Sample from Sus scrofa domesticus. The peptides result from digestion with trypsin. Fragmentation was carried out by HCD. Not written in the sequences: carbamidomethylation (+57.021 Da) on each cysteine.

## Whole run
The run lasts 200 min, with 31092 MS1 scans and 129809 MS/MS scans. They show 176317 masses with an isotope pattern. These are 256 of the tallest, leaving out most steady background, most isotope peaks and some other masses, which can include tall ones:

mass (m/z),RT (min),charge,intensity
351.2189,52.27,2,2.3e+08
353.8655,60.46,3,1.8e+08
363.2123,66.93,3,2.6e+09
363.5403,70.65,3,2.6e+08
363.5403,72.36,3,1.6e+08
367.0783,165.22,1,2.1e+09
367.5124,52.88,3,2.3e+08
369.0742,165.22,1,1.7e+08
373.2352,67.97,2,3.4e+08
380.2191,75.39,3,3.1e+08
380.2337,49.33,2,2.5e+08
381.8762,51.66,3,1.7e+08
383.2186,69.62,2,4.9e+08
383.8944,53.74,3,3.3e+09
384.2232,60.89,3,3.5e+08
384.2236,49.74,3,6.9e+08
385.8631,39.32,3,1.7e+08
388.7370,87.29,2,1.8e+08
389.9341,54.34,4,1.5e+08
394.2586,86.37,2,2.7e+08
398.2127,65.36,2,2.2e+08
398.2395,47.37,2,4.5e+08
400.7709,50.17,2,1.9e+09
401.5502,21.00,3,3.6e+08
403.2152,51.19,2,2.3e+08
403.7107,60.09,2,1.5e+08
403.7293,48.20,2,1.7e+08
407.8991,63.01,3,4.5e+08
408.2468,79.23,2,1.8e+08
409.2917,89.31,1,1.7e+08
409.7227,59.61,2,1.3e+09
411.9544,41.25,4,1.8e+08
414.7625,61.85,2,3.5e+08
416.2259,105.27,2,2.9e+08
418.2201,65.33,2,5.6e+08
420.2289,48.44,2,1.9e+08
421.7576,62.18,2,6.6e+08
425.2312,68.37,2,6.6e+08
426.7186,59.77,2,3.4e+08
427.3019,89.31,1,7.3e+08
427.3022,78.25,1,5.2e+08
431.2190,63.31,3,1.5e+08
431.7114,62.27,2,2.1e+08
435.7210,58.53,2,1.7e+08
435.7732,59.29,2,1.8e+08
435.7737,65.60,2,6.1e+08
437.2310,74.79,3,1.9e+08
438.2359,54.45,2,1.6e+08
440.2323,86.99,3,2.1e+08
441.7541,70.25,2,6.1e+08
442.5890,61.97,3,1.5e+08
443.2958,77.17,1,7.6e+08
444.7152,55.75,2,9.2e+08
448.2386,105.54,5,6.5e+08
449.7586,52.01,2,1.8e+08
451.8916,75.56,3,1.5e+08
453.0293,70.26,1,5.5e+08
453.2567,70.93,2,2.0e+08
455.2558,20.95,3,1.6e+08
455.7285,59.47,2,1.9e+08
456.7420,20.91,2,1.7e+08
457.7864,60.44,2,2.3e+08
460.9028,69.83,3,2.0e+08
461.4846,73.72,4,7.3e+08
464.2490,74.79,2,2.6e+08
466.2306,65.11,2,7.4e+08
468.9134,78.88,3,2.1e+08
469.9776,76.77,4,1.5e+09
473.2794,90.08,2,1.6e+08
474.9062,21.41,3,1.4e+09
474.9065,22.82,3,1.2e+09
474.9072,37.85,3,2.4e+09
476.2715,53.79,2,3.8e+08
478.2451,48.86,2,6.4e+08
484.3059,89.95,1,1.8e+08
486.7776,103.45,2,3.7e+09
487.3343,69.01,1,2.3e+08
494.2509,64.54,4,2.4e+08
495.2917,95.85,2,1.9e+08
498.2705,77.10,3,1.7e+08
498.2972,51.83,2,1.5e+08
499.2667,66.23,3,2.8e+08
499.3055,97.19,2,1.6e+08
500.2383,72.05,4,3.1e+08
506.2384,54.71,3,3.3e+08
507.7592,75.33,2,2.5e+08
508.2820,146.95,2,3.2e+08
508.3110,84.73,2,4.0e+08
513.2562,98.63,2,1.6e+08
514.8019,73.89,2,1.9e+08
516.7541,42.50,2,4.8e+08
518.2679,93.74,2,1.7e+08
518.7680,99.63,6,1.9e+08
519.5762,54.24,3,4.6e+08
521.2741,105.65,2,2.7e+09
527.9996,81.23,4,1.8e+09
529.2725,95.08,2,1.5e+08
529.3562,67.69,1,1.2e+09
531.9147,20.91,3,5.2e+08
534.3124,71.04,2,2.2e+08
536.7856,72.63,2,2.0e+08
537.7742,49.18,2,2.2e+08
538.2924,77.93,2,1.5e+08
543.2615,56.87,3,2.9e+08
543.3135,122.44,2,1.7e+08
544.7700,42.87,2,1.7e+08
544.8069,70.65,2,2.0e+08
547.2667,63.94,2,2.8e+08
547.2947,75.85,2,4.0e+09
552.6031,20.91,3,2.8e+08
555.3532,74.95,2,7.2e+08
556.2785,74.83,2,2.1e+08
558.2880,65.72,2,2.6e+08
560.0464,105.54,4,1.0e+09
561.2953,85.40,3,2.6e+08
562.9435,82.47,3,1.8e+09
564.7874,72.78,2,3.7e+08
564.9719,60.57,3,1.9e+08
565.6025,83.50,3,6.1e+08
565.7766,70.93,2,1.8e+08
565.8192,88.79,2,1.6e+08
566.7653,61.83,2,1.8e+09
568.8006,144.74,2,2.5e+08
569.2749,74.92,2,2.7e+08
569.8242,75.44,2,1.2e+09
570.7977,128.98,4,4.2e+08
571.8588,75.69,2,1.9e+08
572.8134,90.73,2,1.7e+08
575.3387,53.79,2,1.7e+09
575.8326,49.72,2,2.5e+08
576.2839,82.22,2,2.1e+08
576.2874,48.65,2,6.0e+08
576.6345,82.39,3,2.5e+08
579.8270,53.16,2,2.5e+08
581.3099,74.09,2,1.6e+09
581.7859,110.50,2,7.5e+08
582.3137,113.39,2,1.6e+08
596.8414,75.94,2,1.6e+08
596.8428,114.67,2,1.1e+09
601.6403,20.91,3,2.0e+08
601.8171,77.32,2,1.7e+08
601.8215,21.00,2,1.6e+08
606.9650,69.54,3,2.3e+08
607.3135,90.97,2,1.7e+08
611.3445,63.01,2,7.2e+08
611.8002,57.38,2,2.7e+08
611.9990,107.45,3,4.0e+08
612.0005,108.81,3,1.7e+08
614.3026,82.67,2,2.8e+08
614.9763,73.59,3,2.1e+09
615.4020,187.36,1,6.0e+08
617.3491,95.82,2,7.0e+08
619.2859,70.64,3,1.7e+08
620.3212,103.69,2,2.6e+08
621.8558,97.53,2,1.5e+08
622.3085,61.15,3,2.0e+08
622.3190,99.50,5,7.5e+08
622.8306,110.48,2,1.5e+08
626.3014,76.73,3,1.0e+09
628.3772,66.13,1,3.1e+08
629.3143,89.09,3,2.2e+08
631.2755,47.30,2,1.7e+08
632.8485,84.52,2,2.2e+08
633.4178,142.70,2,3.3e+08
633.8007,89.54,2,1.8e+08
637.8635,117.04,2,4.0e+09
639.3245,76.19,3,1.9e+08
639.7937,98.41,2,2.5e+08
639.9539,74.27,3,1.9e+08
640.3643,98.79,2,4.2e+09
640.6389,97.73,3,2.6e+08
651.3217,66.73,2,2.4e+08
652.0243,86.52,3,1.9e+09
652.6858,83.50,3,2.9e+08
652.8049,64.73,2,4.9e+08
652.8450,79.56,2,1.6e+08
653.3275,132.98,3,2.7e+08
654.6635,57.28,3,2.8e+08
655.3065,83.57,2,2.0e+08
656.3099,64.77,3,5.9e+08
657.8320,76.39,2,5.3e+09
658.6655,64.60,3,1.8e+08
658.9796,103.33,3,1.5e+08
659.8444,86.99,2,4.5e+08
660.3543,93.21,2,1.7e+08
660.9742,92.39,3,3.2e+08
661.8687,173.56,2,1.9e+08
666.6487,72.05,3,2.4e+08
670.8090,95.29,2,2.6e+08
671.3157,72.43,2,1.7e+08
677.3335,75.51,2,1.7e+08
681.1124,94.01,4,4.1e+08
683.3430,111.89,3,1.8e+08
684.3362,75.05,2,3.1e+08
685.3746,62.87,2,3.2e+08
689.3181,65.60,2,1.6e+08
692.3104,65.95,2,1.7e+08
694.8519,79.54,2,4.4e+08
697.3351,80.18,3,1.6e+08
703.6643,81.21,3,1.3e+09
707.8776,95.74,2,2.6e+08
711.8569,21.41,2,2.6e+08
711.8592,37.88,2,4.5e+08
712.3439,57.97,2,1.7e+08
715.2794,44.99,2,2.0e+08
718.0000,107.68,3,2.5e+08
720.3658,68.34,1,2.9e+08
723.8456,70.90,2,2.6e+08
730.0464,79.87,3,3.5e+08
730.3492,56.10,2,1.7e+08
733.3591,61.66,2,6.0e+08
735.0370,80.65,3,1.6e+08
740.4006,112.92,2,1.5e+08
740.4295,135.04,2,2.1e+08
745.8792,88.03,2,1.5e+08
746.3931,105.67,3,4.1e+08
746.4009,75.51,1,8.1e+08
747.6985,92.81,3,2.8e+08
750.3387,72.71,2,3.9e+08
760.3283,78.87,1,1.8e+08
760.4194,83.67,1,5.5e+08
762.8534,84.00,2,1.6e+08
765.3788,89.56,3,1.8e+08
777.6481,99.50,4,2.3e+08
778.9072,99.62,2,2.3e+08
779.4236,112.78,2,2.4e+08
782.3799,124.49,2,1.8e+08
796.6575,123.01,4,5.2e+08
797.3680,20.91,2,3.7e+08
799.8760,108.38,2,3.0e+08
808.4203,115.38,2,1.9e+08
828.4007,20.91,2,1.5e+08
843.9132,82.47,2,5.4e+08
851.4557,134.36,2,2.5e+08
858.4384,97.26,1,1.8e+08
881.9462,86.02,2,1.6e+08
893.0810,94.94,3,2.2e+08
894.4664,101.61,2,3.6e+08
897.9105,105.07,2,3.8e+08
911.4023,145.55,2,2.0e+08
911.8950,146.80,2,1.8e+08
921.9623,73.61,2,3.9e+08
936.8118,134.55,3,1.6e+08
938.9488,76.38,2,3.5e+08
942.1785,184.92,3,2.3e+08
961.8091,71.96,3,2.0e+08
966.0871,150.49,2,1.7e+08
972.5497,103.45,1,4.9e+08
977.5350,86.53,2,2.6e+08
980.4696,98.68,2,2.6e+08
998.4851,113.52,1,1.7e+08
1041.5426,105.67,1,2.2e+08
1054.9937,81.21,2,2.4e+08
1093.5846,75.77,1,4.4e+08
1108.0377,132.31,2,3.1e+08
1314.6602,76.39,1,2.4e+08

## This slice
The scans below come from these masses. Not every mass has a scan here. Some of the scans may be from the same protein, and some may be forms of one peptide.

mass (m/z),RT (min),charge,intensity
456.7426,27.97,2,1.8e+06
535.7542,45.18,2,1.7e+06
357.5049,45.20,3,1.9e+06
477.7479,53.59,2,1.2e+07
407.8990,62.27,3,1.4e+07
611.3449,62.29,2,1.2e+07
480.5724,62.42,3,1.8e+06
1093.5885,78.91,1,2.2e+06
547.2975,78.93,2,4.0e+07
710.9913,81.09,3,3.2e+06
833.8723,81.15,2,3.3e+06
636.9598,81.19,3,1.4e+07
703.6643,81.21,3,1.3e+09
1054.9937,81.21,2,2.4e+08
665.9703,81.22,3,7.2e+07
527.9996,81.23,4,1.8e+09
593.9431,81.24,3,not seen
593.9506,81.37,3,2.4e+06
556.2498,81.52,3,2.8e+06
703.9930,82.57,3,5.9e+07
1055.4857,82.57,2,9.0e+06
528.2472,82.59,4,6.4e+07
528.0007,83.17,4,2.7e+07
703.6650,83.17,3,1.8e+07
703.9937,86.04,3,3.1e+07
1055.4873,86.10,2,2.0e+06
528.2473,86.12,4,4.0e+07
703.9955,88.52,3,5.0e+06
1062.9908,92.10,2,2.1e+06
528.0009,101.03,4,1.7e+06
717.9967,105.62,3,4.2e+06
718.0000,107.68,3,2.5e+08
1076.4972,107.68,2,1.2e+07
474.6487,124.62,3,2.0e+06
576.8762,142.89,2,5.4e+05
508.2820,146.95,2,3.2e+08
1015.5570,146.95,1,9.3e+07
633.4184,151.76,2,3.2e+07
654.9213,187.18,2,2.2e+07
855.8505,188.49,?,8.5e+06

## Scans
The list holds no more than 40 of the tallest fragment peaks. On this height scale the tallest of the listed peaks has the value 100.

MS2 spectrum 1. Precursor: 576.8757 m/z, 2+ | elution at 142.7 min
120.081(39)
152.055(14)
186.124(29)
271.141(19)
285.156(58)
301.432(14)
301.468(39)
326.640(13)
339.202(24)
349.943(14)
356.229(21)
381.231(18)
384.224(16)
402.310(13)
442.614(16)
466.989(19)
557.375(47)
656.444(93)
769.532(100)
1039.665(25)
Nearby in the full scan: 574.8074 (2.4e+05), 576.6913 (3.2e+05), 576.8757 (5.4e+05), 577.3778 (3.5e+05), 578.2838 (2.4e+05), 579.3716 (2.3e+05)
First choice: LGNVIVVVLAR
Posterior probability: 0.55
Alternatives: LGNVLVVVLAR, 0.45
From: Hemoglobin subunit beta (HBB, P02067) (or a close relative)
Labelled peaks for the first candidate:
557.375 y5
656.444 y6
769.532 y7
1039.665 y10
285.156 b3
384.224 b4
356.229 a4
271.141 int(GNV)

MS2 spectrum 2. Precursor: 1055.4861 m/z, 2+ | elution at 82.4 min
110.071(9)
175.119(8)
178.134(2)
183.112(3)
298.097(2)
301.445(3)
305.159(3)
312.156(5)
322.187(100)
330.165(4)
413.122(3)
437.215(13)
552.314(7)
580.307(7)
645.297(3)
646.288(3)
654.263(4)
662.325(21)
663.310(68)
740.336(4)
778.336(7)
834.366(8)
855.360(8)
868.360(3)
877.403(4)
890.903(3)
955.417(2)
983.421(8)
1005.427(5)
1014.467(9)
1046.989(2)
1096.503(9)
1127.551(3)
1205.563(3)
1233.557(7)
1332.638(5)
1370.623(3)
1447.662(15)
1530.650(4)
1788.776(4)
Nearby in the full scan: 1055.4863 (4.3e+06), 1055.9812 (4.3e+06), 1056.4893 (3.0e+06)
First choice: LSELHCDQLHVDPEN[+0.9840]FR
Posterior probability: 0.99
From: Hemoglobin subunit beta (HBB, P02067) (or a close relative)
Labelled peaks:
175.119 y1
322.187 y2
437.215 y3
663.310 y5
778.336 y6
877.403 y7
1014.467 y8
1127.551 y9
1370.623 y11
1530.650 y12
834.366 y13^2
890.903 y14^2
955.417 y15^2
330.165 b3
580.307 b5
740.336 b6
855.360 b7
983.421 b8
1096.503 b9
1233.557 b10
1332.638 b11
1447.662 b12
1788.776 b15
305.159 y2-NH3
645.297 y5-H2O
646.288 y5-NH3
183.112 b2-H2O
312.156 b3-H2O
552.314 a5
1205.563 a10
1046.989 prec-NH3^2
298.097 int(HC)
413.122 int(HCD)
110.071 H immonium

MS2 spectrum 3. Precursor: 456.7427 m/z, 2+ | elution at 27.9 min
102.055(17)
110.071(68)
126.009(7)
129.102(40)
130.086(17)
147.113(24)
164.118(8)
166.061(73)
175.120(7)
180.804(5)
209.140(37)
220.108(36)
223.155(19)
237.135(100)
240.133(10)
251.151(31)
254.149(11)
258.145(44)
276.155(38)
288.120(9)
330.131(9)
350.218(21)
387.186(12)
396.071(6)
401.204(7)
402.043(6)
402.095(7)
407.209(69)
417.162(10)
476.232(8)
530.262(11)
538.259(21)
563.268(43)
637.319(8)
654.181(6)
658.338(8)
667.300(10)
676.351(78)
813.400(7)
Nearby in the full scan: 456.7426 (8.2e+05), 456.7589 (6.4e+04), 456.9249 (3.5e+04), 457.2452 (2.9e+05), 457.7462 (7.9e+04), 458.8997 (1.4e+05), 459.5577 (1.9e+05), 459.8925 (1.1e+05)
First choice: VHLSAEEK
Posterior probability: 0.99
From: Hemoglobin subunit beta (HBB, P02067) (or a close relative)
Labelled peaks:
147.113 y1
276.155 y2
476.232 y4
563.268 y5
676.351 y6
407.209 y7^2
237.135 b2
350.218 b3
129.102 y1-H2O
130.086 y1-NH3
258.145 y2-H2O
387.186 y3-H2O
658.338 y6-H2O
209.140 a2
223.155 int(HL-CO)
251.151 int(HL)
288.120 int(SAE)
330.131 int(AEE)
401.204 int(LSAE)
417.162 int(SAEE)
102.055 E immonium
110.071 H immonium

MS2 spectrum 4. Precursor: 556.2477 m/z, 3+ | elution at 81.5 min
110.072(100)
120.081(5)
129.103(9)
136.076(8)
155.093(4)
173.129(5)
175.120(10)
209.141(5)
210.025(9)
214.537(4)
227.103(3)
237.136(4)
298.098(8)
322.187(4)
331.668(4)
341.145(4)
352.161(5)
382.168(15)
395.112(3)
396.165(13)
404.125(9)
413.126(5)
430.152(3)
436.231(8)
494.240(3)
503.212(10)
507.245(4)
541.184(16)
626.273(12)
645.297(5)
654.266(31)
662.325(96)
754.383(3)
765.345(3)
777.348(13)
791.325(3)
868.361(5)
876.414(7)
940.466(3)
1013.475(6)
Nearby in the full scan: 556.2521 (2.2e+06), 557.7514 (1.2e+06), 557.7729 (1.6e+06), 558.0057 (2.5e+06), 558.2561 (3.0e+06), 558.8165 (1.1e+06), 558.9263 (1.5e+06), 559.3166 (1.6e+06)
First choice: HCDQLHVDPENFR
Posterior probability: 0.99
From: Hemoglobin subunit beta (HBB, P02067) (or a close relative)
Labelled peaks:
175.120 y1
322.187 y2
436.231 y3
662.325 y5
331.668 y5^2
777.348 y6
876.414 y7
1013.475 y8
507.245 y8^2
765.345 y12^2
298.098 b2
413.126 b3
541.184 b4
654.266 b5
791.325 b6
396.165 b6^2
503.212 b8^2
645.297 y5-NH3
395.112 b3-H2O
626.273 a5
209.141 int(HV-CO)
227.103 int(PE)
237.136 int(HV)
341.145 int(PEN)
352.161 int(HVD)
404.125 int(CDQ)
110.072 H immonium
120.081 F immonium

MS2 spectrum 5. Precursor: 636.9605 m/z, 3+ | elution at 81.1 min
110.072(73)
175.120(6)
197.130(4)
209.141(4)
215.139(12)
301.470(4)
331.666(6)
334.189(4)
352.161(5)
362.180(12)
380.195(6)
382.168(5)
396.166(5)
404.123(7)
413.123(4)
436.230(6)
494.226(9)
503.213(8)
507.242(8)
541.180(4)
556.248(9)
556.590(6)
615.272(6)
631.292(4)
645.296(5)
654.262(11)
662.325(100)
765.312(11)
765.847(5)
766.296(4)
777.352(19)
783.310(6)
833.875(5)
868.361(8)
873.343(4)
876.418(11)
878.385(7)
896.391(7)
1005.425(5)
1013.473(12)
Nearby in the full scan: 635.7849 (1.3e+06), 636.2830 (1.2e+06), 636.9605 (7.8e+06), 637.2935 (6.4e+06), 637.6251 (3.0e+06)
Against scan 4, the neutral mass is about 242.14 Da heavier. The peaks in common include that scan's y1, y3, y5, y5^2, y6, y7, y8 and y8^2. Moved by the same mass: that scan's b4 to 783.310 (b6 here), b5 to 896.391 (b7 here).
First choice: ELHCDQLHVDPENFR
Posterior probability: 0.99
From: Hemoglobin subunit beta (HBB, P02067) (or a close relative)
Labelled peaks:
175.120 y1
436.230 y3
662.325 y5
331.666 y5^2
777.352 y6
876.418 y7
1013.473 y8
507.242 y8^2
833.875 y13^2
556.248 y13^3
380.195 b3
783.310 b6
896.391 b7
645.296 y5-NH3
362.180 b3-H2O
878.385 b7-H2O
615.272 b10-H2O^2
215.139 a2
631.292 prec-NH3^3
352.161 int(HVD)
404.123 int(CDQ)
413.123 int(HCD)
541.180 int(HCDQ)
110.072 H immonium

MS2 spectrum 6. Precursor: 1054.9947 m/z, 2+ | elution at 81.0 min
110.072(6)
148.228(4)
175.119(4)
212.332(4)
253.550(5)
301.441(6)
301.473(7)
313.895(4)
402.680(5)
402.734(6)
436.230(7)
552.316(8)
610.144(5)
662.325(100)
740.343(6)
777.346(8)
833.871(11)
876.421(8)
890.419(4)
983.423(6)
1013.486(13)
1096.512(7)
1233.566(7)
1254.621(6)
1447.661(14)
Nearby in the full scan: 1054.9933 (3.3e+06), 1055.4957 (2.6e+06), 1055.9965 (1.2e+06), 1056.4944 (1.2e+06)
Compared with scan 2, this peptide measures about 0.98 Da lighter. Recurring here: that scan's b6, b8, b9, b10, b12 and y1. Shifted by that mass: scan 2's y3 to 436.230, y5 to 662.325, y6 to 777.346, y7 to 876.421, y8 to 1013.486.
First choice: LSELHCDQLHVDPENFR
Posterior probability: 0.99
From: Hemoglobin subunit beta (HBB, P02067) (or a close relative)
Labelled peaks:
175.119 y1
436.230 y3
662.325 y5
777.346 y6
876.421 y7
1013.486 y8
1254.621 y10
833.871 y13^2
890.419 y14^2
740.343 b6
983.423 b8
1096.512 b9
1233.566 b10
1447.661 b12
110.072 H immonium

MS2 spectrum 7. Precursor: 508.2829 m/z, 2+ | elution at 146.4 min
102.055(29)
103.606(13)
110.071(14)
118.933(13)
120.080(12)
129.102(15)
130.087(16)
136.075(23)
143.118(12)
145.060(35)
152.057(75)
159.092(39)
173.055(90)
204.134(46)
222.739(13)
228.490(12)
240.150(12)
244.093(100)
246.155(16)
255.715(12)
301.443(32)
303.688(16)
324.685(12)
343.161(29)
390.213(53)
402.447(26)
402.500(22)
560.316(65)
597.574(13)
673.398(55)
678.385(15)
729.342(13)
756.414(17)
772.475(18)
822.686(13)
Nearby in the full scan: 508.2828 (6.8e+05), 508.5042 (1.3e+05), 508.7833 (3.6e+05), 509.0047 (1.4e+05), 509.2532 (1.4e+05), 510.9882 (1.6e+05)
First choice: [+43.0058]-EAVLGLWGK
Posterior probability: 0.90
From: Hemoglobin subunit beta (HBB, P02067) (or a close relative)
Labelled peaks:
204.134 y2
390.213 y3
560.316 y5
673.398 y6
772.475 y7
173.055 b1
244.093 b2
343.161 b3
129.102 y1-H2O
130.087 y1-NH3
145.060 a1
102.055 E immonium
159.092 W immonium

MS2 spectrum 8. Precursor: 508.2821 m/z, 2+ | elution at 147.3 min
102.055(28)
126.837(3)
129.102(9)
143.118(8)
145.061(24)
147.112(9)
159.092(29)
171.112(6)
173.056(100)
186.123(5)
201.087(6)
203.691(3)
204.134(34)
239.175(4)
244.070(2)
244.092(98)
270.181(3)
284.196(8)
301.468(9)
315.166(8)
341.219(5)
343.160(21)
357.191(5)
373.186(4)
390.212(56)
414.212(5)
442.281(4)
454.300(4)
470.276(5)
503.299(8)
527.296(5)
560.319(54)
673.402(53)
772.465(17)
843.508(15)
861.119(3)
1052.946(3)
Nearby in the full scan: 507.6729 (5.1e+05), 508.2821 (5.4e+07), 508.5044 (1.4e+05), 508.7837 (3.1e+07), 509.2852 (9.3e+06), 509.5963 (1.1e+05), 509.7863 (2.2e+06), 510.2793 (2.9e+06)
The same precursor as scan 7. The peaks in common include scan 7's b1, b2, b3, y2, y3, y5, y6 and y7.
First choice: [+43.0058]-EAVLGLWGK
Posterior probability: 0.90
From: Hemoglobin subunit beta (HBB, P02067) (or a close relative)
Labelled peaks:
147.112 y1
204.134 y2
390.212 y3
503.299 y4
560.319 y5
673.402 y6
772.465 y7
843.508 y8
173.056 b1
244.092 b2
343.160 b3
129.102 y1-H2O
186.123 y2-H2O
373.186 y3-NH3
145.061 a1
315.166 a3
143.118 int(AV-CO)
171.112 int(AV)
270.181 int(VLG)
284.196 int(AVL)
341.219 int(AVLG)
357.191 int(GLW)
414.212 int(GLWG)
470.276 int(LGLW)
102.055 E immonium
159.092 W immonium

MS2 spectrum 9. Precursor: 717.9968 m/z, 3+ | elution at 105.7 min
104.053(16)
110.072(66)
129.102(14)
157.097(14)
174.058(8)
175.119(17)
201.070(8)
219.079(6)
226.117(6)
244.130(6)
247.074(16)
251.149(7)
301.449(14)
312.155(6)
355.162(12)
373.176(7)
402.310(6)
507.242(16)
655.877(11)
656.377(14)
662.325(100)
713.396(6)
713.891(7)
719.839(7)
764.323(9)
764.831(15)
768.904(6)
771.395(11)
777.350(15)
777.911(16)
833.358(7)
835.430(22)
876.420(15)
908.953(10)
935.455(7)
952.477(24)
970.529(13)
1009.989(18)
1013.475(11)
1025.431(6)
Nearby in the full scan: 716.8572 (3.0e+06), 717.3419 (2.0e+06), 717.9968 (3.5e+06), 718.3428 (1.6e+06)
Compared with scan 6, the neutral mass is about 42.99 Da heavier. Recurring here: that scan's y1, y5, y6, y7 and y8.
First choice: [+43.0058]-LSELHCDQLHVDPENFR
Posterior probability: 0.90
From: Hemoglobin subunit beta (HBB, P02067) (or a close relative)
Labelled peaks:
175.119 y1
662.325 y5
777.350 y6
876.420 y7
1013.475 y8
507.242 y8^2
157.097 b1
244.130 b2
373.176 b3
226.117 b2-H2O
355.162 b3-H2O
129.102 a1
251.149 int(LH)
312.155 int(VDP)
110.072 H immonium

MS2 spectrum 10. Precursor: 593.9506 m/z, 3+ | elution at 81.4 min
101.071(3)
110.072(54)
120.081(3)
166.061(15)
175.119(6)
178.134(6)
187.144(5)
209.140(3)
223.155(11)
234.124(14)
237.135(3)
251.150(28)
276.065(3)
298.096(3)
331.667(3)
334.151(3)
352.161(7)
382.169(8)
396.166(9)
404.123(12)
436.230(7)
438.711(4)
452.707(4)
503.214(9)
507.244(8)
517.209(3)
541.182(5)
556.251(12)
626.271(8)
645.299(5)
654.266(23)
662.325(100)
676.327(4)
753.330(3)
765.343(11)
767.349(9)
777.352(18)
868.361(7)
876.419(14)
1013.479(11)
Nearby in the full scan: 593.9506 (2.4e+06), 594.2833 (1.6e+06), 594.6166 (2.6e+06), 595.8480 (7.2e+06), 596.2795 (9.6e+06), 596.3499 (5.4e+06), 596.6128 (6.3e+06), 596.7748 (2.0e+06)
Compared with scan 4, this peptide measures about 113.11 Da heavier. Recurring here: that scan's y3, y5, y5^2, y6, y7, y8, y8^2 and y12^2. Moved by the same mass, divided by the ion's charge: that scan's b6^2 to 452.707 (b7^2 here).
First choice: LHCDQLHVDPENFR
Posterior probability: 0.90
From: Hemoglobin subunit beta (HBB, P02067) (or a close relative)
Labelled peaks:
175.119 y1
436.230 y3
662.325 y5
331.667 y5^2
777.352 y6
876.419 y7
438.711 y7^2
1013.479 y8
507.244 y8^2
765.343 y12^2
556.251 y13^3
251.150 b2
654.266 b5
767.349 b6
452.707 b7^2
645.299 y5-NH3
676.327 y11-H2O^2
223.155 a2
626.271 a5
209.140 int(HV-CO)
237.135 int(HV)
276.065 int(CD)
298.096 int(HC)
352.161 int(HVD)
404.123 int(CDQ)
517.209 int(CDQL)
541.182 int(HCDQ)
101.071 Q immonium
110.072 H immonium
120.081 F immonium

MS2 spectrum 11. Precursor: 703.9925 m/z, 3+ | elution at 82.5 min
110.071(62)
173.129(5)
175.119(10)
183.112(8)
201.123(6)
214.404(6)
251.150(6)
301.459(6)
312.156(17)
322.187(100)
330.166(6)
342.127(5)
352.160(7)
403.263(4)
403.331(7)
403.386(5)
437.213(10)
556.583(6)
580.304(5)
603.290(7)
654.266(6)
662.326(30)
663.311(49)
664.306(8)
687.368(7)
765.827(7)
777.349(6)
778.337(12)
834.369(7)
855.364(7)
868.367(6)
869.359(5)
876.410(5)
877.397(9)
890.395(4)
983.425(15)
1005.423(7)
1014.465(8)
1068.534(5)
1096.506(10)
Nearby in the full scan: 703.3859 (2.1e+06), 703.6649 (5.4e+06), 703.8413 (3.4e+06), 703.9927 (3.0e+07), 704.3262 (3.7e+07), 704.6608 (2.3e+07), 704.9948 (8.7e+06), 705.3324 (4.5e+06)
The same neutral mass as scan 2, at another charge and at about the same time. Shared peaks include scan 2's y1, y2, y3, y5, y6, y7, y8 and y13^2.
First choice: LSELHCDQLHVDPEN[+0.9840]FR
Posterior probability: 0.99
From: Hemoglobin subunit beta (HBB, P02067) (or a close relative)
Labelled peaks:
175.119 y1
322.187 y2
437.213 y3
663.311 y5
778.337 y6
877.397 y7
1014.465 y8
765.827 y12^2
834.369 y13^2
201.123 b2
330.166 b3
580.304 b5
855.364 b7
983.425 b8
1096.506 b9
183.112 b2-H2O
312.156 b3-H2O
173.129 a2
251.150 int(LH)
342.127 int(DPE)
352.160 int(HVD)
110.071 H immonium

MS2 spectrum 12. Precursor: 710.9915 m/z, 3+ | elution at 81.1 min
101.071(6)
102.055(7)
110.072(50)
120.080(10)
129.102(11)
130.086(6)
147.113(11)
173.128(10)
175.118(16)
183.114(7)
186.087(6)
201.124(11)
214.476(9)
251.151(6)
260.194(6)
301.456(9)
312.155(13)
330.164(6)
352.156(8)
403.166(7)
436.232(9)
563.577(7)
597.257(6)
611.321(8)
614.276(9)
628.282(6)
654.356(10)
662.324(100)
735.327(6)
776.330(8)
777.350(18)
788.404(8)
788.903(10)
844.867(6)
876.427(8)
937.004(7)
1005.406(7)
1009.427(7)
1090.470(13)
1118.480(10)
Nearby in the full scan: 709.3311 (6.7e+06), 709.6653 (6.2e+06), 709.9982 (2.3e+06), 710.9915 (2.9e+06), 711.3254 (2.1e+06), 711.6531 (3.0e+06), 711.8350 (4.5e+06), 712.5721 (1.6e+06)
Compared with scan 6, the neutral mass is about 21.98 Da heavier. Recurring here: scan 6's y1, y3, y5, y6 and y7. Moved by the same mass, divided by the ion's charge: scan 6's b8 to 1005.406, b9 to 1118.480, y13^2 to 844.867.
First choice: LSELHCDQLHVDPENFR and a sodium ion in place of a proton (+21.982 Da), position not fixed by the fragments
Posterior probability: 0.90
From: Hemoglobin subunit beta (HBB, P02067) (or a close relative)
Labelled peaks:
175.118 y1
436.232 y3
662.324 y5
777.350 y6
876.427 y7
776.330 y12^2
844.867 y13^2
1009.427 y16^2
201.124 b2
330.164 b3
1005.406 b8
1118.480 b9
628.282 b10^2
735.327 b12^2
183.114 b2-H2O
312.155 b3-H2O
173.128 a2
251.151 int(LH)
101.071 Q immonium
102.055 E immonium
110.072 H immonium
120.080 F immonium

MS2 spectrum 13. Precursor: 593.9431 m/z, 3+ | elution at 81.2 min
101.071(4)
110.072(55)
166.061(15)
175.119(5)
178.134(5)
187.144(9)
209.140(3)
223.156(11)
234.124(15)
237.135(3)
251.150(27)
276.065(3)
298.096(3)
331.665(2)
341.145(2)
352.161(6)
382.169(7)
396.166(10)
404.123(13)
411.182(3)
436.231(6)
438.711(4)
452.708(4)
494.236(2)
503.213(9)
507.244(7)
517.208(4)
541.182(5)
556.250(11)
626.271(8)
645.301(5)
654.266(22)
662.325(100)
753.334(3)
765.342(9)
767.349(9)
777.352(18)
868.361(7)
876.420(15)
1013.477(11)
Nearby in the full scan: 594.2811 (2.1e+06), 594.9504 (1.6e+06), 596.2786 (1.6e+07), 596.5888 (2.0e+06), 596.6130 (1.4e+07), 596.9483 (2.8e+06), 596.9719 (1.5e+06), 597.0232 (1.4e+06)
The same precursor as scan 10 and at about the same time. The peaks in common include scan 10's y5^2, y6, y7, y7^2, y8, y8^2, y12^2 and y13^3.
First choice: LHCDQLHVDPENFR
Posterior probability: 0.99
From: Hemoglobin subunit beta (HBB, P02067) (or a close relative)
Labelled peaks:
175.119 y1
436.231 y3
662.325 y5
331.665 y5^2
777.352 y6
876.420 y7
438.711 y7^2
1013.477 y8
507.244 y8^2
765.342 y12^2
556.250 y13^3
251.150 b2
411.182 b3
654.266 b5
767.349 b6
452.708 b7^2
645.301 y5-NH3
223.156 a2
626.271 a5
209.140 int(HV-CO)
237.135 int(HV)
276.065 int(CD)
298.096 int(HC)
341.145 int(PEN)
352.161 int(HVD)
404.123 int(CDQ)
494.236 int(DQLH)
517.208 int(CDQL)
541.182 int(HCDQ)
101.071 Q immonium
110.072 H immonium

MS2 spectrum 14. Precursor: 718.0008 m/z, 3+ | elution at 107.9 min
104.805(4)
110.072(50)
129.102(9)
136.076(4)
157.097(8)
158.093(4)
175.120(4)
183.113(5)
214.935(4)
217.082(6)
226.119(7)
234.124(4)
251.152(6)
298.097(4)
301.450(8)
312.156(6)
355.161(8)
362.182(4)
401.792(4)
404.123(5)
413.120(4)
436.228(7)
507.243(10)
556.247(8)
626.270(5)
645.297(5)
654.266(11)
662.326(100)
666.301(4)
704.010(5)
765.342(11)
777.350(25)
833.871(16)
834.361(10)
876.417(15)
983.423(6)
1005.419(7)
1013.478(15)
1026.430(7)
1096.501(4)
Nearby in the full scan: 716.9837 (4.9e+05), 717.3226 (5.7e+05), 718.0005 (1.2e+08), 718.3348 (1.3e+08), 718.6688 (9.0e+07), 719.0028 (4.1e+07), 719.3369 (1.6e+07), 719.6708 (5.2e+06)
Same precursor as scan 9, but 2 min later. The peaks in common include that scan's b1, y1, y5, y6, y7, y8 and y8^2.
First choice: [+43.0058]-LSELHCDQLHVDPENFR
Posterior probability: 0.90
From: Hemoglobin subunit beta (HBB, P02067) (or a close relative)
Labelled peaks:
175.120 y1
436.228 y3
662.326 y5
777.350 y6
876.417 y7
1013.478 y8
507.243 y8^2
765.342 y12^2
833.871 y13^2
157.097 b1
1026.430 b8
158.093 y1-NH3
645.297 y5-NH3
226.119 b2-H2O
355.161 b3-H2O
129.102 a1
217.082 int(SE)
251.152 int(LH)
298.097 int(HC)
312.156 int(VDP)
404.123 int(CDQ)
413.120 int(HCD)
110.072 H immonium

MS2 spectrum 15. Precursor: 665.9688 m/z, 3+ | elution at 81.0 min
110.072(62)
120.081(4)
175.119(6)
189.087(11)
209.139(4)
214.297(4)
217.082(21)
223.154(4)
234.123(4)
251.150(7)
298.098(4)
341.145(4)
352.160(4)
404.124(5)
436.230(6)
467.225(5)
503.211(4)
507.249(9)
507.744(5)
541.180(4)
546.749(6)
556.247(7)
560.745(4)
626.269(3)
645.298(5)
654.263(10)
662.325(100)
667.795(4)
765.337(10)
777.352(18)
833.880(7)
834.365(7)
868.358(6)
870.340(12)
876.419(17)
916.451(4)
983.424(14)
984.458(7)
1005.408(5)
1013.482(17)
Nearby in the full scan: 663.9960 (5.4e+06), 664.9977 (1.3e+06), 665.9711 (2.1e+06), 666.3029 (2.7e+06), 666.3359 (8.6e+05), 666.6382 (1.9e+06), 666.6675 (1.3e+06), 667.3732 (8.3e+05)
Relative to scan 5, the neutral mass is about 87.02 Da heavier. Shared peaks include that scan's y1, y3, y5, y6, y7, y8, y13^2 and y13^3. Shifted by that mass: scan 5's b3 to 467.225 (b4 here), b6 to 870.340 (b7 here), b7 to 983.424 (b8 here).
First choice: SELHCDQLHVDPENFR
Posterior probability: 0.99
From: Hemoglobin subunit beta (HBB, P02067) (or a close relative)
Labelled peaks:
175.119 y1
436.230 y3
662.325 y5
777.352 y6
876.419 y7
1013.482 y8
765.337 y12^2
833.880 y13^2
556.247 y13^3
217.082 b2
467.225 b4
870.340 b7
983.424 b8
560.745 b9^2
667.795 b11^2
645.298 y5-NH3
189.087 a2
223.154 int(LH-CO)
251.150 int(LH)
298.098 int(HC)
341.145 int(PEN)
352.160 int(HVD)
404.124 int(CDQ)
541.180 int(HCDQ)
110.072 H immonium
120.081 F immonium

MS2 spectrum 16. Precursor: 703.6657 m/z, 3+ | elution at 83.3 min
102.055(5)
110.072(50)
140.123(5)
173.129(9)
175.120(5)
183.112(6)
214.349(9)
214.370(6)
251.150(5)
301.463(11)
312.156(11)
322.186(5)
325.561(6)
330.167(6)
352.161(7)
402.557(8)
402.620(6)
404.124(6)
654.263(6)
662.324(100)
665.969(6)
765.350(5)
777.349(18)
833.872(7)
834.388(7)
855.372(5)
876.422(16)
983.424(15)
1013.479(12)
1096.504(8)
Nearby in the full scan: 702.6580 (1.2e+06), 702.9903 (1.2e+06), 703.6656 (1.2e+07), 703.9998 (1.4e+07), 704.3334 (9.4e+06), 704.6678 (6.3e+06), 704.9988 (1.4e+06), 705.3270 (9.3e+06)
Same neutral mass as scan 6, at another charge, but 2 min later. Shared peaks include scan 6's b8, b9, y1, y5, y6, y7, y8 and y13^2.
First choice: LSELHCDQLHVDPENFR
Posterior probability: 0.99
From: Hemoglobin subunit beta (HBB, P02067) (or a close relative)
Labelled peaks:
175.120 y1
322.186 y2
662.324 y5
777.349 y6
876.422 y7
1013.479 y8
765.350 y12^2
833.872 y13^2
665.969 y16^3
330.167 b3
855.372 b7
983.424 b8
1096.504 b9
183.112 b2-H2O
312.156 b3-H2O
173.129 a2
251.150 int(LH)
352.161 int(HVD)
404.124 int(CDQ)
102.055 E immonium
110.072 H immonium

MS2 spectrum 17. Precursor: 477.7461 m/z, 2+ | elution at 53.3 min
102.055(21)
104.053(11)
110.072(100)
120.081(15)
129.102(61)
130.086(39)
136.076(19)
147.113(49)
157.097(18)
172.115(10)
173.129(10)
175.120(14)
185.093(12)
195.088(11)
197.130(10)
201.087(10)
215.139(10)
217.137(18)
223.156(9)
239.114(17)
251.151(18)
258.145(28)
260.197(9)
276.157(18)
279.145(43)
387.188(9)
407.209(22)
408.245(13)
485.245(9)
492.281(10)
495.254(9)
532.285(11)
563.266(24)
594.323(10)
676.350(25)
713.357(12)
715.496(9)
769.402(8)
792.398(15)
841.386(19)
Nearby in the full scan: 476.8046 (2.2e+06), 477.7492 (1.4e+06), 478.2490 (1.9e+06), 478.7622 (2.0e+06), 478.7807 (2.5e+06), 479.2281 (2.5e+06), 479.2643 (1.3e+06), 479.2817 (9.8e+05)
Against scan 3, this peptide measures about 42.01 Da heavier. The peaks in common include scan 3's y1, y2, y5, y6 and y7^2. Shifted by that mass: that scan's b2 to 279.145.
First choice: [+42.0106]-VHLSAEEK
Posterior probability: 0.99
From: Hemoglobin subunit beta (HBB, P02067) (or a close relative)
Labelled peaks:
147.113 y1
276.157 y2
563.266 y5
676.350 y6
407.209 y7^2
279.145 b2
129.102 y1-H2O
130.086 y1-NH3
258.145 y2-H2O
387.188 y3-H2O
532.285 b5-H2O
251.151 a2
201.087 int(AE)
102.055 E immonium
110.072 H immonium

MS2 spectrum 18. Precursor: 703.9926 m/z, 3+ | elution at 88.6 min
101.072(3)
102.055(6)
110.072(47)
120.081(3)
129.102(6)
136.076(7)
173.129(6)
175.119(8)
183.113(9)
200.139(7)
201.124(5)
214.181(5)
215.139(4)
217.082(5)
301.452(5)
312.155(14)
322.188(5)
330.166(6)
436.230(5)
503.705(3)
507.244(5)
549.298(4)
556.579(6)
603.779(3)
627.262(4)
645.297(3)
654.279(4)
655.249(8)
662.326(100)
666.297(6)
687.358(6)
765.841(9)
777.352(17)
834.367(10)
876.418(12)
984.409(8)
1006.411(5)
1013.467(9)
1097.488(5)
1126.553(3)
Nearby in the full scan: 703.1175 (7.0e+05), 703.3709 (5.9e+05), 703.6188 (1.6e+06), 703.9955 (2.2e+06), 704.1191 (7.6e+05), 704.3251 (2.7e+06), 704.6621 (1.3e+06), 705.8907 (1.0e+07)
The same precursor as scan 11, but 6 min later. A modification may sit on another residue here, which would move the fragments between the two sites. Shared peaks include that scan's b2, b3, y1, y2, y12^2 and y13^2.
First choice: LSELHCDQ[+0.9840]LHVDPENFR
Posterior probability: 0.95
From: Hemoglobin subunit beta (HBB, P02067) (or a close relative)
Labelled peaks:
175.119 y1
322.188 y2
436.230 y3
662.326 y5
777.352 y6
876.418 y7
507.244 y8^2
765.841 y12^2
834.367 y13^2
666.297 y16^3
201.124 b2
330.166 b3
984.409 b8
1097.488 b9
645.297 y5-NH3
183.113 b2-H2O
312.155 b3-H2O
173.129 a2
217.082 int(SE)
102.055 E immonium
110.072 H immonium
120.081 F immonium

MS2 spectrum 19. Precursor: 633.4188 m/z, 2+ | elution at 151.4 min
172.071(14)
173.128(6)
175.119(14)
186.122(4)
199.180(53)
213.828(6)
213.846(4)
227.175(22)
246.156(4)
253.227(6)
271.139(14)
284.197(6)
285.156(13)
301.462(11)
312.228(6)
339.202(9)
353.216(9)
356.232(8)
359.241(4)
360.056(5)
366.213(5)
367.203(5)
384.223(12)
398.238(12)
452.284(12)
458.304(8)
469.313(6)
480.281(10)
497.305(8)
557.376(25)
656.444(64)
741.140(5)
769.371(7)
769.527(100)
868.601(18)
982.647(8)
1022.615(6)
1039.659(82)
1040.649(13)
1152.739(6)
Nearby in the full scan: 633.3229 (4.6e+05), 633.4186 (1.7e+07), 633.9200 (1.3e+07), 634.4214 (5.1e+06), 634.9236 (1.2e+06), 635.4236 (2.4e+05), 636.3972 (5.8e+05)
First choice: LLGNVIVVVLAR
Posterior probability: 0.75
Alternatives: LLGNVLVVVLAR, 0.25
From: Hemoglobin subunit beta (HBB, P02067) (or a close relative)
Labelled peaks for the first candidate:
175.119 y1
246.156 y2
359.241 y3
458.304 y4
557.376 y5
656.444 y6
769.527 y7
868.601 y8
982.647 y9
1039.659 y10
1152.739 y11
227.175 b2
284.197 b3
398.238 b4
497.305 b5
480.281 b5-NH3
199.180 a2
469.313 a5
172.071 int(GN)
271.139 int(GNV)
285.156 int(LGN)
312.228 int(VIV)
384.223 int(LGNV)

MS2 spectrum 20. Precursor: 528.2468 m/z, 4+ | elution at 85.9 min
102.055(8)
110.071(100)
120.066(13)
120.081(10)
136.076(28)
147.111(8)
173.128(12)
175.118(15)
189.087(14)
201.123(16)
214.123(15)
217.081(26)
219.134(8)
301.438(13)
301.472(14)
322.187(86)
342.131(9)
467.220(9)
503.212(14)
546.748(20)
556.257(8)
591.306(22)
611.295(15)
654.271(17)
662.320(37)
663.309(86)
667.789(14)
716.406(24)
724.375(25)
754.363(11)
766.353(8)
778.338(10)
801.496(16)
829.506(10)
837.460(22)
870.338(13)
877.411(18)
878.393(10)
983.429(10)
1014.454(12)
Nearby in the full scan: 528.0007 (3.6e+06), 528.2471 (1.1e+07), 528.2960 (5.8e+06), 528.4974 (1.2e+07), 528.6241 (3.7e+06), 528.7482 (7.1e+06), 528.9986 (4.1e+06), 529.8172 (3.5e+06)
Same neutral mass as scan 2, at another charge, but 3 min later. Shared peaks include that scan's b8, y1, y2, y5, y6, y7 and y8.
First choice: LSELHCDQLHVDPEN[+0.9840]FR
Posterior probability: 0.98
From: Hemoglobin subunit beta (HBB, P02067) (or a close relative)
Labelled peaks:
175.118 y1
322.187 y2
663.309 y5
778.338 y6
877.411 y7
1014.454 y8
201.123 b2
983.429 b8
173.128 a2
189.087 int(SE-CO)
217.081 int(SE)
342.131 int(DPE)
467.220 int(SELH)
102.055 E immonium
110.071 H immonium
120.081 F immonium

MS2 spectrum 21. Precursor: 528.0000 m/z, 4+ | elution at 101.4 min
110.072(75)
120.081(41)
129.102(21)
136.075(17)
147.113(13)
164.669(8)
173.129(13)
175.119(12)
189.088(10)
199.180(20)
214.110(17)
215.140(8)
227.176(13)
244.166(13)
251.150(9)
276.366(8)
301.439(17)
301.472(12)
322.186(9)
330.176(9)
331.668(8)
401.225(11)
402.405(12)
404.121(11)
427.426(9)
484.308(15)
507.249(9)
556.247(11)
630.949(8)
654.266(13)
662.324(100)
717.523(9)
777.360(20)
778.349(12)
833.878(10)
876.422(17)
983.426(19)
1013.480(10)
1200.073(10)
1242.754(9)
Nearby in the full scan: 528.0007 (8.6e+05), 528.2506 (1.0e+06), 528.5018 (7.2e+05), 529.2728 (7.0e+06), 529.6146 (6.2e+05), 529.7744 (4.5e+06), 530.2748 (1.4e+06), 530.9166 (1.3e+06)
The same neutral mass as scan 6, at another charge, but 20 min later. Shared peaks include that scan's b8, y1, y5, y6, y7, y8 and y13^2.
First choice: LSELHCDQLHVDPENFR
Posterior probability: 0.99
From: Hemoglobin subunit beta (HBB, P02067) (or a close relative)
Labelled peaks:
175.119 y1
322.186 y2
662.324 y5
331.668 y5^2
777.360 y6
876.422 y7
1013.480 y8
507.249 y8^2
833.878 y13^2
556.247 y13^3
983.426 b8
173.129 a2
251.150 int(LH)
404.121 int(CDQ)
110.072 H immonium
120.081 F immonium

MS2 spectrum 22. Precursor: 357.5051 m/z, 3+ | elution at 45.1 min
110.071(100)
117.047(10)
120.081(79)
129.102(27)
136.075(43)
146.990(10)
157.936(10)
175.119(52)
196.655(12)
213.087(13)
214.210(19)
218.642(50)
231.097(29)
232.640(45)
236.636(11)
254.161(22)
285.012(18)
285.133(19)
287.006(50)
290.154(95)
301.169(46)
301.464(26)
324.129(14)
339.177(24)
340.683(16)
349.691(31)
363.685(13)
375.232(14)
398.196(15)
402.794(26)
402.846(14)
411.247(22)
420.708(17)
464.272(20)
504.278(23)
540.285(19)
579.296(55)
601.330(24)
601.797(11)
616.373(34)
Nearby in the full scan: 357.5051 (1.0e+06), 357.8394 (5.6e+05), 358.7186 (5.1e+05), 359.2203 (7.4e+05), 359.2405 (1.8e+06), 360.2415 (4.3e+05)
First choice: RLGHDFNPD
Posterior probability: 0.95
From: Hemoglobin subunit beta (HBB, P02067) (or a close relative)
Labelled peaks:
231.097 y2
464.272 b4
232.640 b4^2
579.296 b5
290.154 b5^2
363.685 b6^2
420.708 b7^2
213.087 y2-H2O
110.071 H immonium
120.081 F immonium

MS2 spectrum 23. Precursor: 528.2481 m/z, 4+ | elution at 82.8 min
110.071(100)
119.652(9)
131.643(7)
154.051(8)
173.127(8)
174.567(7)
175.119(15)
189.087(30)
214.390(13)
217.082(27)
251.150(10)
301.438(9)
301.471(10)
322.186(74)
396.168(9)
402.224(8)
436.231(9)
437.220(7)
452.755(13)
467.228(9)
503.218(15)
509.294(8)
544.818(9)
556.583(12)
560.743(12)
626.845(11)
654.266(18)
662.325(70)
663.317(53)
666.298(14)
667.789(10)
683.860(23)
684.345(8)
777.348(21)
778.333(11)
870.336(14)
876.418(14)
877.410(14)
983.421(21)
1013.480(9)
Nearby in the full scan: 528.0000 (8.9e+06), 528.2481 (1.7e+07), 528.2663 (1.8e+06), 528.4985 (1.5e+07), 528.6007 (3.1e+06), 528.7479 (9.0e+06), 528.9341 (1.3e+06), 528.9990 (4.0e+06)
First choice: LSELHCDQLHVDPENFR isolated at M+1
Posterior probability: 0.80
Alternatives: something else, 0.20
From: Hemoglobin subunit beta (HBB, P02067) (or a close relative), if the peptide is right
Labelled peaks:
175.119 y1
322.186 y2
436.231 y3
662.325 y5
777.348 y6
876.418 y7
1013.480 y8
983.421 b8
173.127 a2
189.087 int(SE-CO)
217.082 int(SE)
251.150 int(LH)
467.228 int(SELH)
110.071 H immonium

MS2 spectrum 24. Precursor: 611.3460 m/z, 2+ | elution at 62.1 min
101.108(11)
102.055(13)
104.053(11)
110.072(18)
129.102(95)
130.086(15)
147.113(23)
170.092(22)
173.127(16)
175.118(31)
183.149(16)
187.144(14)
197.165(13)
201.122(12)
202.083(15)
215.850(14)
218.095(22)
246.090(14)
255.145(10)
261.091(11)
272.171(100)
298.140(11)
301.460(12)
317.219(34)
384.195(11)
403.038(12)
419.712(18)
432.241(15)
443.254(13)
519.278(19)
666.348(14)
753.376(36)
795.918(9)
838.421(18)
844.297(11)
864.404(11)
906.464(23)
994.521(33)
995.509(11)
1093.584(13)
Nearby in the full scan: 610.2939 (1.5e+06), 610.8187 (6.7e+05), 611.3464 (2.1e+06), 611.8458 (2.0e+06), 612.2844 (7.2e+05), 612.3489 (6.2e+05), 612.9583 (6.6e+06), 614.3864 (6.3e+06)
First choice: KVLQSFSDGLK
Posterior probability: 0.99
From: Hemoglobin subunit beta (HBB, P02067) (or a close relative)
Labelled peaks:
147.113 y1
317.219 y3
432.241 y4
519.278 y5
666.348 y6
753.376 y7
994.521 y9
1093.584 y10
129.102 y1-H2O
130.086 y1-NH3
864.404 y8-NH3
101.108 a1

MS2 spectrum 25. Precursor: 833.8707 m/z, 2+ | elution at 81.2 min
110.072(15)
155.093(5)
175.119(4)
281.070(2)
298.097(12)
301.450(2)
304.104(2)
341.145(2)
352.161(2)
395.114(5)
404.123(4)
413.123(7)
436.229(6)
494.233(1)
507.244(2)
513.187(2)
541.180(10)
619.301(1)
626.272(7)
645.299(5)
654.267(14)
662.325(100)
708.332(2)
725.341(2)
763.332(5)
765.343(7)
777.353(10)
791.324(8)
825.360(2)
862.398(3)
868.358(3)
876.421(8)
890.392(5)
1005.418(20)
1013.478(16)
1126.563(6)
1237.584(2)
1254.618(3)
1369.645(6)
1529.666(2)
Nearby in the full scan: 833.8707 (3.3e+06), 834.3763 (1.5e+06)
Same neutral mass as scan 4, in a different charge state and at about the same time. Recurring here: scan 4's y1, y3, y5, y6, y7, y8, y8^2 and y12^2.
First choice: HCDQLHVDPENFR
Posterior probability: 0.99
From: Hemoglobin subunit beta (HBB, P02067) (or a close relative)
Labelled peaks:
175.119 y1
436.229 y3
662.325 y5
777.353 y6
876.421 y7
1013.478 y8
507.244 y8^2
1126.563 y9
1254.618 y10
1369.645 y11
1529.666 y12
765.343 y12^2
298.097 b2
413.123 b3
541.180 b4
654.267 b5
791.324 b6
890.392 b7
1005.418 b8
645.299 y5-NH3
1237.584 y10-NH3
619.301 y10-NH3^2
395.114 b3-H2O
513.187 a4
626.272 a5
763.332 a6
862.398 a7
825.360 prec-NH3^2
341.145 int(PEN)
352.161 int(HVD)
404.123 int(CDQ)
494.233 int(DQLH)
110.072 H immonium

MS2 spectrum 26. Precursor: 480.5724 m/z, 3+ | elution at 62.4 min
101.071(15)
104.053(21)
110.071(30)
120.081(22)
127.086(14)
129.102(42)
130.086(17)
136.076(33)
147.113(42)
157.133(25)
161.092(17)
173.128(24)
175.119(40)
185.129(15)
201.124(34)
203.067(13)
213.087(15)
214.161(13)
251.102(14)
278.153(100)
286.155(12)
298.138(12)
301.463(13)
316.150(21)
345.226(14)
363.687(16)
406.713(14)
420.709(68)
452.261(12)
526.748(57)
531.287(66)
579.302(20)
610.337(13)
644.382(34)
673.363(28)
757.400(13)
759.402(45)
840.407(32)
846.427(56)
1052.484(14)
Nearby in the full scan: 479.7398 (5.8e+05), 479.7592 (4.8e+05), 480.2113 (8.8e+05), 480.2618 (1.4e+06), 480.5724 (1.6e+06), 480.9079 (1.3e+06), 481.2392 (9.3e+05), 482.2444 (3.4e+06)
Against scan 22, this peptide measures about 369.20 Da heavier. The peaks in common include scan 22's b5, b6^2 and b7^2.
First choice: RLGHDFNPDVQAA
Posterior probability: 0.80
Alternatives: something else, 0.20
From: Hemoglobin subunit beta (HBB, P02067) (or a close relative), if the peptide is right
Labelled peaks:
161.092 y2
579.302 b5
363.687 b6^2
840.407 b7
420.709 b7^2
1052.484 b9
526.748 b9^2
127.086 b2-NH3^2
101.071 Q immonium
110.071 H immonium
120.081 F immonium

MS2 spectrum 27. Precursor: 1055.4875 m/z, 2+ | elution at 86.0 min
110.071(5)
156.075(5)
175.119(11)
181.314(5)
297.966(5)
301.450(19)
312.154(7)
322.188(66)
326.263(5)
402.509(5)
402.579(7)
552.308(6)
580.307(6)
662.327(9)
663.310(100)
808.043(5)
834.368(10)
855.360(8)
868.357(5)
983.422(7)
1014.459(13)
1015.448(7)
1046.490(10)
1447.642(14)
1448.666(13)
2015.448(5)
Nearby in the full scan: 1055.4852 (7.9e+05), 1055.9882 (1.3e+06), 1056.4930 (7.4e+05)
The same neutral mass as scan 20, at another charge and at about the same time. Recurring here: scan 20's b8, y1, y2, y5 and y8.
First choice: LSELHCDQLHVDPEN[+0.9840]FR
Posterior probability: 0.99
From: Hemoglobin subunit beta (HBB, P02067) (or a close relative)
Labelled peaks:
175.119 y1
322.188 y2
663.310 y5
1014.459 y8
834.368 y13^2
580.307 b5
855.360 b7
983.422 b8
1447.642 b12
312.154 b3-H2O
1046.490 prec-H2O^2
110.071 H immonium

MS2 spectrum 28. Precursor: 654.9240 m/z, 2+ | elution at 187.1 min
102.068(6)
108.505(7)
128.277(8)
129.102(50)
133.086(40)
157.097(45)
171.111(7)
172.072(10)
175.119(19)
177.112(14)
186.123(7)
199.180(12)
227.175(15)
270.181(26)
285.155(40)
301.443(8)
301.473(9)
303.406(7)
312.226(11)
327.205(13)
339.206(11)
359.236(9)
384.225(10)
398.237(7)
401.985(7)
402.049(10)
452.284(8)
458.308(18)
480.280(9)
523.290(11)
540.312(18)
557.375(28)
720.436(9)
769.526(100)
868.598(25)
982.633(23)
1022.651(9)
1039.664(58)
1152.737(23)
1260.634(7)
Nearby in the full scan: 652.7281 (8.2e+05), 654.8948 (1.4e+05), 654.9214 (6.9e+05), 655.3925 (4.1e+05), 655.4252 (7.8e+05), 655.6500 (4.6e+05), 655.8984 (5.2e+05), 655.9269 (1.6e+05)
First choice: [+43.0058]-LLGNVIVVVLAR
Posterior probability: 0.50
Alternatives: [+43.0058]-LLGNVLVVVLAR, 0.35; something else, 0.15
From: Hemoglobin subunit beta (HBB, P02067) (or a close relative)
Labelled peaks for the first candidate:
175.119 y1
359.236 y3
458.308 y4
557.375 y5
769.526 y7
868.598 y8
982.633 y9
1039.664 y10
1152.737 y11
157.097 b1
270.181 b2
327.205 b3
540.312 b5
1022.651 y10-NH3
523.290 b5-NH3
129.102 a1
171.111 int(LG)
172.072 int(GN)
285.155 int(LGN)
312.226 int(VIV)
384.225 int(LGNV)

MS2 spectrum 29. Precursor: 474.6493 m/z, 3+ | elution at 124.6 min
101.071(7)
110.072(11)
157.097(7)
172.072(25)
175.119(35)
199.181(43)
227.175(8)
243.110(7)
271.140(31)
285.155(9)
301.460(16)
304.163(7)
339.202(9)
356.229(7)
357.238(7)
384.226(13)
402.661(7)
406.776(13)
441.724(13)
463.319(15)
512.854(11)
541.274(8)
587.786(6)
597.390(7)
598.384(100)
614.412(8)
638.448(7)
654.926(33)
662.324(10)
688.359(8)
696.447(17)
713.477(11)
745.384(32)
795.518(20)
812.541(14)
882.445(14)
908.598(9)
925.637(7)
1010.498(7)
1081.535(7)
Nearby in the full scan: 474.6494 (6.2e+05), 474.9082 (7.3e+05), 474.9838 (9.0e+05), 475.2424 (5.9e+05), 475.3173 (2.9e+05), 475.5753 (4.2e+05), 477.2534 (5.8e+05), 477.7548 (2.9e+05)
First choice: LLGNVIVVVLARR
Posterior probability: 0.75
Alternatives: LLGNVLVVVLARR, 0.25
From: Hemoglobin subunit beta (HBB, P02067) (or a close relative)
Labelled peaks for the first candidate:
175.119 y1
614.412 y5
713.477 y6
357.238 y6^2
812.541 y7
406.776 y7^2
925.637 y8
463.319 y8^2
512.854 y9^2
598.384 y11^2
654.926 y12^2
227.175 b2
597.390 y5-NH3
696.447 y6-NH3
795.518 y7-NH3
908.598 y8-NH3
199.181 a2
172.072 int(GN)
271.140 int(GNV)
285.155 int(LGN)
384.226 int(LGNV)
Apparently also in the isolation window: VGGQAGAHGAEALER [z=3] - b2 157.097, y2 304.163, b7 541.274, y6 688.359, y7 745.384, y8 882.445, y10 1010.498, y11 1081.535

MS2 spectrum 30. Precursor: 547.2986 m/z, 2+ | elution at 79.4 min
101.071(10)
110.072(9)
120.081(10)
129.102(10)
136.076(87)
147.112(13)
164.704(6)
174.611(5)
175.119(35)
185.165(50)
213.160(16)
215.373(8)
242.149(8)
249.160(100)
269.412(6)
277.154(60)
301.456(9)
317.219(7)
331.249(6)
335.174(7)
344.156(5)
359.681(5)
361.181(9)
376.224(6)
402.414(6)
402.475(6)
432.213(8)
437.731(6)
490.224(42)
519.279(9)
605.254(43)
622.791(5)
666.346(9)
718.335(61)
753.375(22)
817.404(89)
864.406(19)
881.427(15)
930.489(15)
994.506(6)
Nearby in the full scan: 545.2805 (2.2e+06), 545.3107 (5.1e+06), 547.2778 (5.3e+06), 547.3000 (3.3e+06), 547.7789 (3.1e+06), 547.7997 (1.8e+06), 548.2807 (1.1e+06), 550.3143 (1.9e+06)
Against scan 24, the neutral mass is about 128.09 Da lighter. Recurring here: scan 24's y1, y3, y5, y6, y7 and y9.
First choice: VLQSFSDGLK
Posterior probability: 0.99
From: Hemoglobin subunit beta (HBB, P02067) (or a close relative)
Labelled peaks:
147.112 y1
317.219 y3
519.279 y5
666.346 y6
753.375 y7
881.427 y8
994.506 y9
213.160 b2
129.102 y1-H2O
864.406 y8-NH3
432.213 y8-H2O^2
185.165 a2
101.071 Q immonium
120.081 F immonium

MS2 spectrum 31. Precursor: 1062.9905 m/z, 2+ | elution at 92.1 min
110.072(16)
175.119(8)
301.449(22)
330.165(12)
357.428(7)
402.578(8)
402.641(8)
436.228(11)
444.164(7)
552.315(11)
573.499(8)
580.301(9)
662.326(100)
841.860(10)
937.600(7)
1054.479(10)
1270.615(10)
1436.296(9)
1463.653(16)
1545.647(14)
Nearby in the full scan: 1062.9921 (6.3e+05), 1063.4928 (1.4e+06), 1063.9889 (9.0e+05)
First choice: LSELHCDQLH[+15.9949]VDPENFR
Posterior probability: 0.35
Alternatives: something else, 0.65
From: Hemoglobin subunit beta (HBB, P02067) (or a close relative), if the peptide is right
Labelled peaks:
175.119 y1
436.228 y3
662.326 y5
1270.615 y10
1545.647 y12
841.860 y13^2
330.165 b3
580.301 b5
1463.653 b12
552.315 a5
1054.479 prec-NH3^2
110.072 H immonium

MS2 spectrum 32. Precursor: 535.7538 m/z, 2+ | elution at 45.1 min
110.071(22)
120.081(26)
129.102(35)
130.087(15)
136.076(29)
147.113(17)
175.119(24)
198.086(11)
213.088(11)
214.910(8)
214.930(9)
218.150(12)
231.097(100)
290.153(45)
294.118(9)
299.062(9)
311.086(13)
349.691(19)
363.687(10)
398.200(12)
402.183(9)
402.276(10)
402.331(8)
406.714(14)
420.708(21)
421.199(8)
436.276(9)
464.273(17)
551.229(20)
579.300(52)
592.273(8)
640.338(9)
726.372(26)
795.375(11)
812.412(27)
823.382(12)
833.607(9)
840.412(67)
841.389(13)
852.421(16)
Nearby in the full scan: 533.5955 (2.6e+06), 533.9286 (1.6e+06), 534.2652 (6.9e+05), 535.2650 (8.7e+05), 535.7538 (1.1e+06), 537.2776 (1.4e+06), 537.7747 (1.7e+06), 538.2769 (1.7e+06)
Same neutral mass as scan 22, in a different charge state and at about the same time. The peaks in common include that scan's b4, b5, b5^2, b6^2, b7^2 and y2.
First choice: RLGHDFNPD
Posterior probability: 0.90
From: Hemoglobin subunit beta (HBB, P02067) (or a close relative)
Labelled peaks:
231.097 y2
464.273 b4
579.300 b5
290.153 b5^2
726.372 b6
363.687 b6^2
840.412 b7
420.708 b7^2
213.088 y2-H2O
823.382 b7-NH3
436.276 a4
812.412 a7
110.071 H immonium
120.081 F immonium

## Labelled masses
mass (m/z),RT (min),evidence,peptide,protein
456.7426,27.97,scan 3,VHLSAEEK,HBB (or a close relative)
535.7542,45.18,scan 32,RLGHDFNPD,HBB (or a close relative)
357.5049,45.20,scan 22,RLGHDFNPD,HBB (or a close relative)
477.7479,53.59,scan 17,[+42.0106]-VHLSAEEK,HBB (or a close relative)
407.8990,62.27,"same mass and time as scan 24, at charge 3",KVLQSFSDGLK,HBB (or a close relative)
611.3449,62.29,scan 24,KVLQSFSDGLK,HBB (or a close relative)
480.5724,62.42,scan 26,RLGHDFNPDVQAA (uncertain),"HBB (or a close relative), if the peptide is right"
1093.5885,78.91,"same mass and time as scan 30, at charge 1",VLQSFSDGLK,HBB (or a close relative)
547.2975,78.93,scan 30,VLQSFSDGLK,HBB (or a close relative)
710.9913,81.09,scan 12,LSELHCDQLHVDPENFR with a sodium ion in place of a proton (+21.982 Da) (unlocalised),HBB (or a close relative)
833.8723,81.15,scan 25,HCDQLHVDPENFR,HBB (or a close relative)
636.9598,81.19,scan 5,ELHCDQLHVDPENFR,HBB (or a close relative)
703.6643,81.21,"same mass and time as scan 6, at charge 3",LSELHCDQLHVDPENFR,HBB (or a close relative)
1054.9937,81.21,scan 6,LSELHCDQLHVDPENFR,HBB (or a close relative)
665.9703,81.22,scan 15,SELHCDQLHVDPENFR,HBB (or a close relative)
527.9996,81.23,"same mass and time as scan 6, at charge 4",LSELHCDQLHVDPENFR,HBB (or a close relative)
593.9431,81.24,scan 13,LHCDQLHVDPENFR,HBB (or a close relative)
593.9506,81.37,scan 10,LHCDQLHVDPENFR,HBB (or a close relative)
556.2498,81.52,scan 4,HCDQLHVDPENFR,HBB (or a close relative)
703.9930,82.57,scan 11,LSELHCDQLHVDPEN[+0.9840]FR,HBB (or a close relative)
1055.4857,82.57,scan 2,LSELHCDQLHVDPEN[+0.9840]FR,HBB (or a close relative)
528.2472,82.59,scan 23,LSELHCDQLHVDPENFR isolated at M+1 (uncertain),"HBB (or a close relative), if the peptide is right"
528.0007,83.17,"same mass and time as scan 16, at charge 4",LSELHCDQLHVDPENFR,HBB (or a close relative)
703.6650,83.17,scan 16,LSELHCDQLHVDPENFR,HBB (or a close relative)
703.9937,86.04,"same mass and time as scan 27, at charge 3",LSELHCDQLHVDPEN[+0.9840]FR,HBB (or a close relative)
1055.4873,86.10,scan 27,LSELHCDQLHVDPEN[+0.9840]FR,HBB (or a close relative)
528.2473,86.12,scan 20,LSELHCDQLHVDPEN[+0.9840]FR,HBB (or a close relative)
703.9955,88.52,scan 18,LSELHCDQ[+0.9840]LHVDPENFR,HBB (or a close relative)
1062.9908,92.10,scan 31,LSELHCDQLH[+15.9949]VDPENFR (only a guess),"HBB (or a close relative), if the peptide is right"
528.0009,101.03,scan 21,LSELHCDQLHVDPENFR,HBB (or a close relative)
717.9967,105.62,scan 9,[+43.0058]-LSELHCDQLHVDPENFR,HBB (or a close relative)
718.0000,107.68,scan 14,[+43.0058]-LSELHCDQLHVDPENFR,HBB (or a close relative)
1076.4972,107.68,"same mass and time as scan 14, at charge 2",[+43.0058]-LSELHCDQLHVDPENFR,HBB (or a close relative)
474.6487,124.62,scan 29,LLGNVIVVVLARR (I or L uncertain),HBB (or a close relative)
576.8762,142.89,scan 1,LGNVIVVVLAR (I or L uncertain),HBB (or a close relative)
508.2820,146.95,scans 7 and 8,[+43.0058]-EAVLGLWGK,HBB (or a close relative)
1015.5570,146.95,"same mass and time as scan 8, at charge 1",[+43.0058]-EAVLGLWGK,HBB (or a close relative)
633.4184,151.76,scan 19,LLGNVIVVVLAR (I or L uncertain),HBB (or a close relative)
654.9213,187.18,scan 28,[+43.0058]-LLGNVIVVVLAR (I or L uncertain),HBB (or a close relative)
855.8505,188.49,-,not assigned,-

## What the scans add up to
- Scans 1, 2, 3, 4, 5, 6, 7, 8, 9, 10, 11, 12, 13, 14, 15, 16, 17, 18, 19, 20, 21, 22, 24, 25, 27, 28, 29, 30 and 32: 13 peptides of Hemoglobin subunit beta (HBB, P02067). These scans cover residues 2-18, 67-77 and 89-126 of its 147 residues. 1 of the peptides could also come from a close relative. Scans 23, 26 and 31 may belong here too.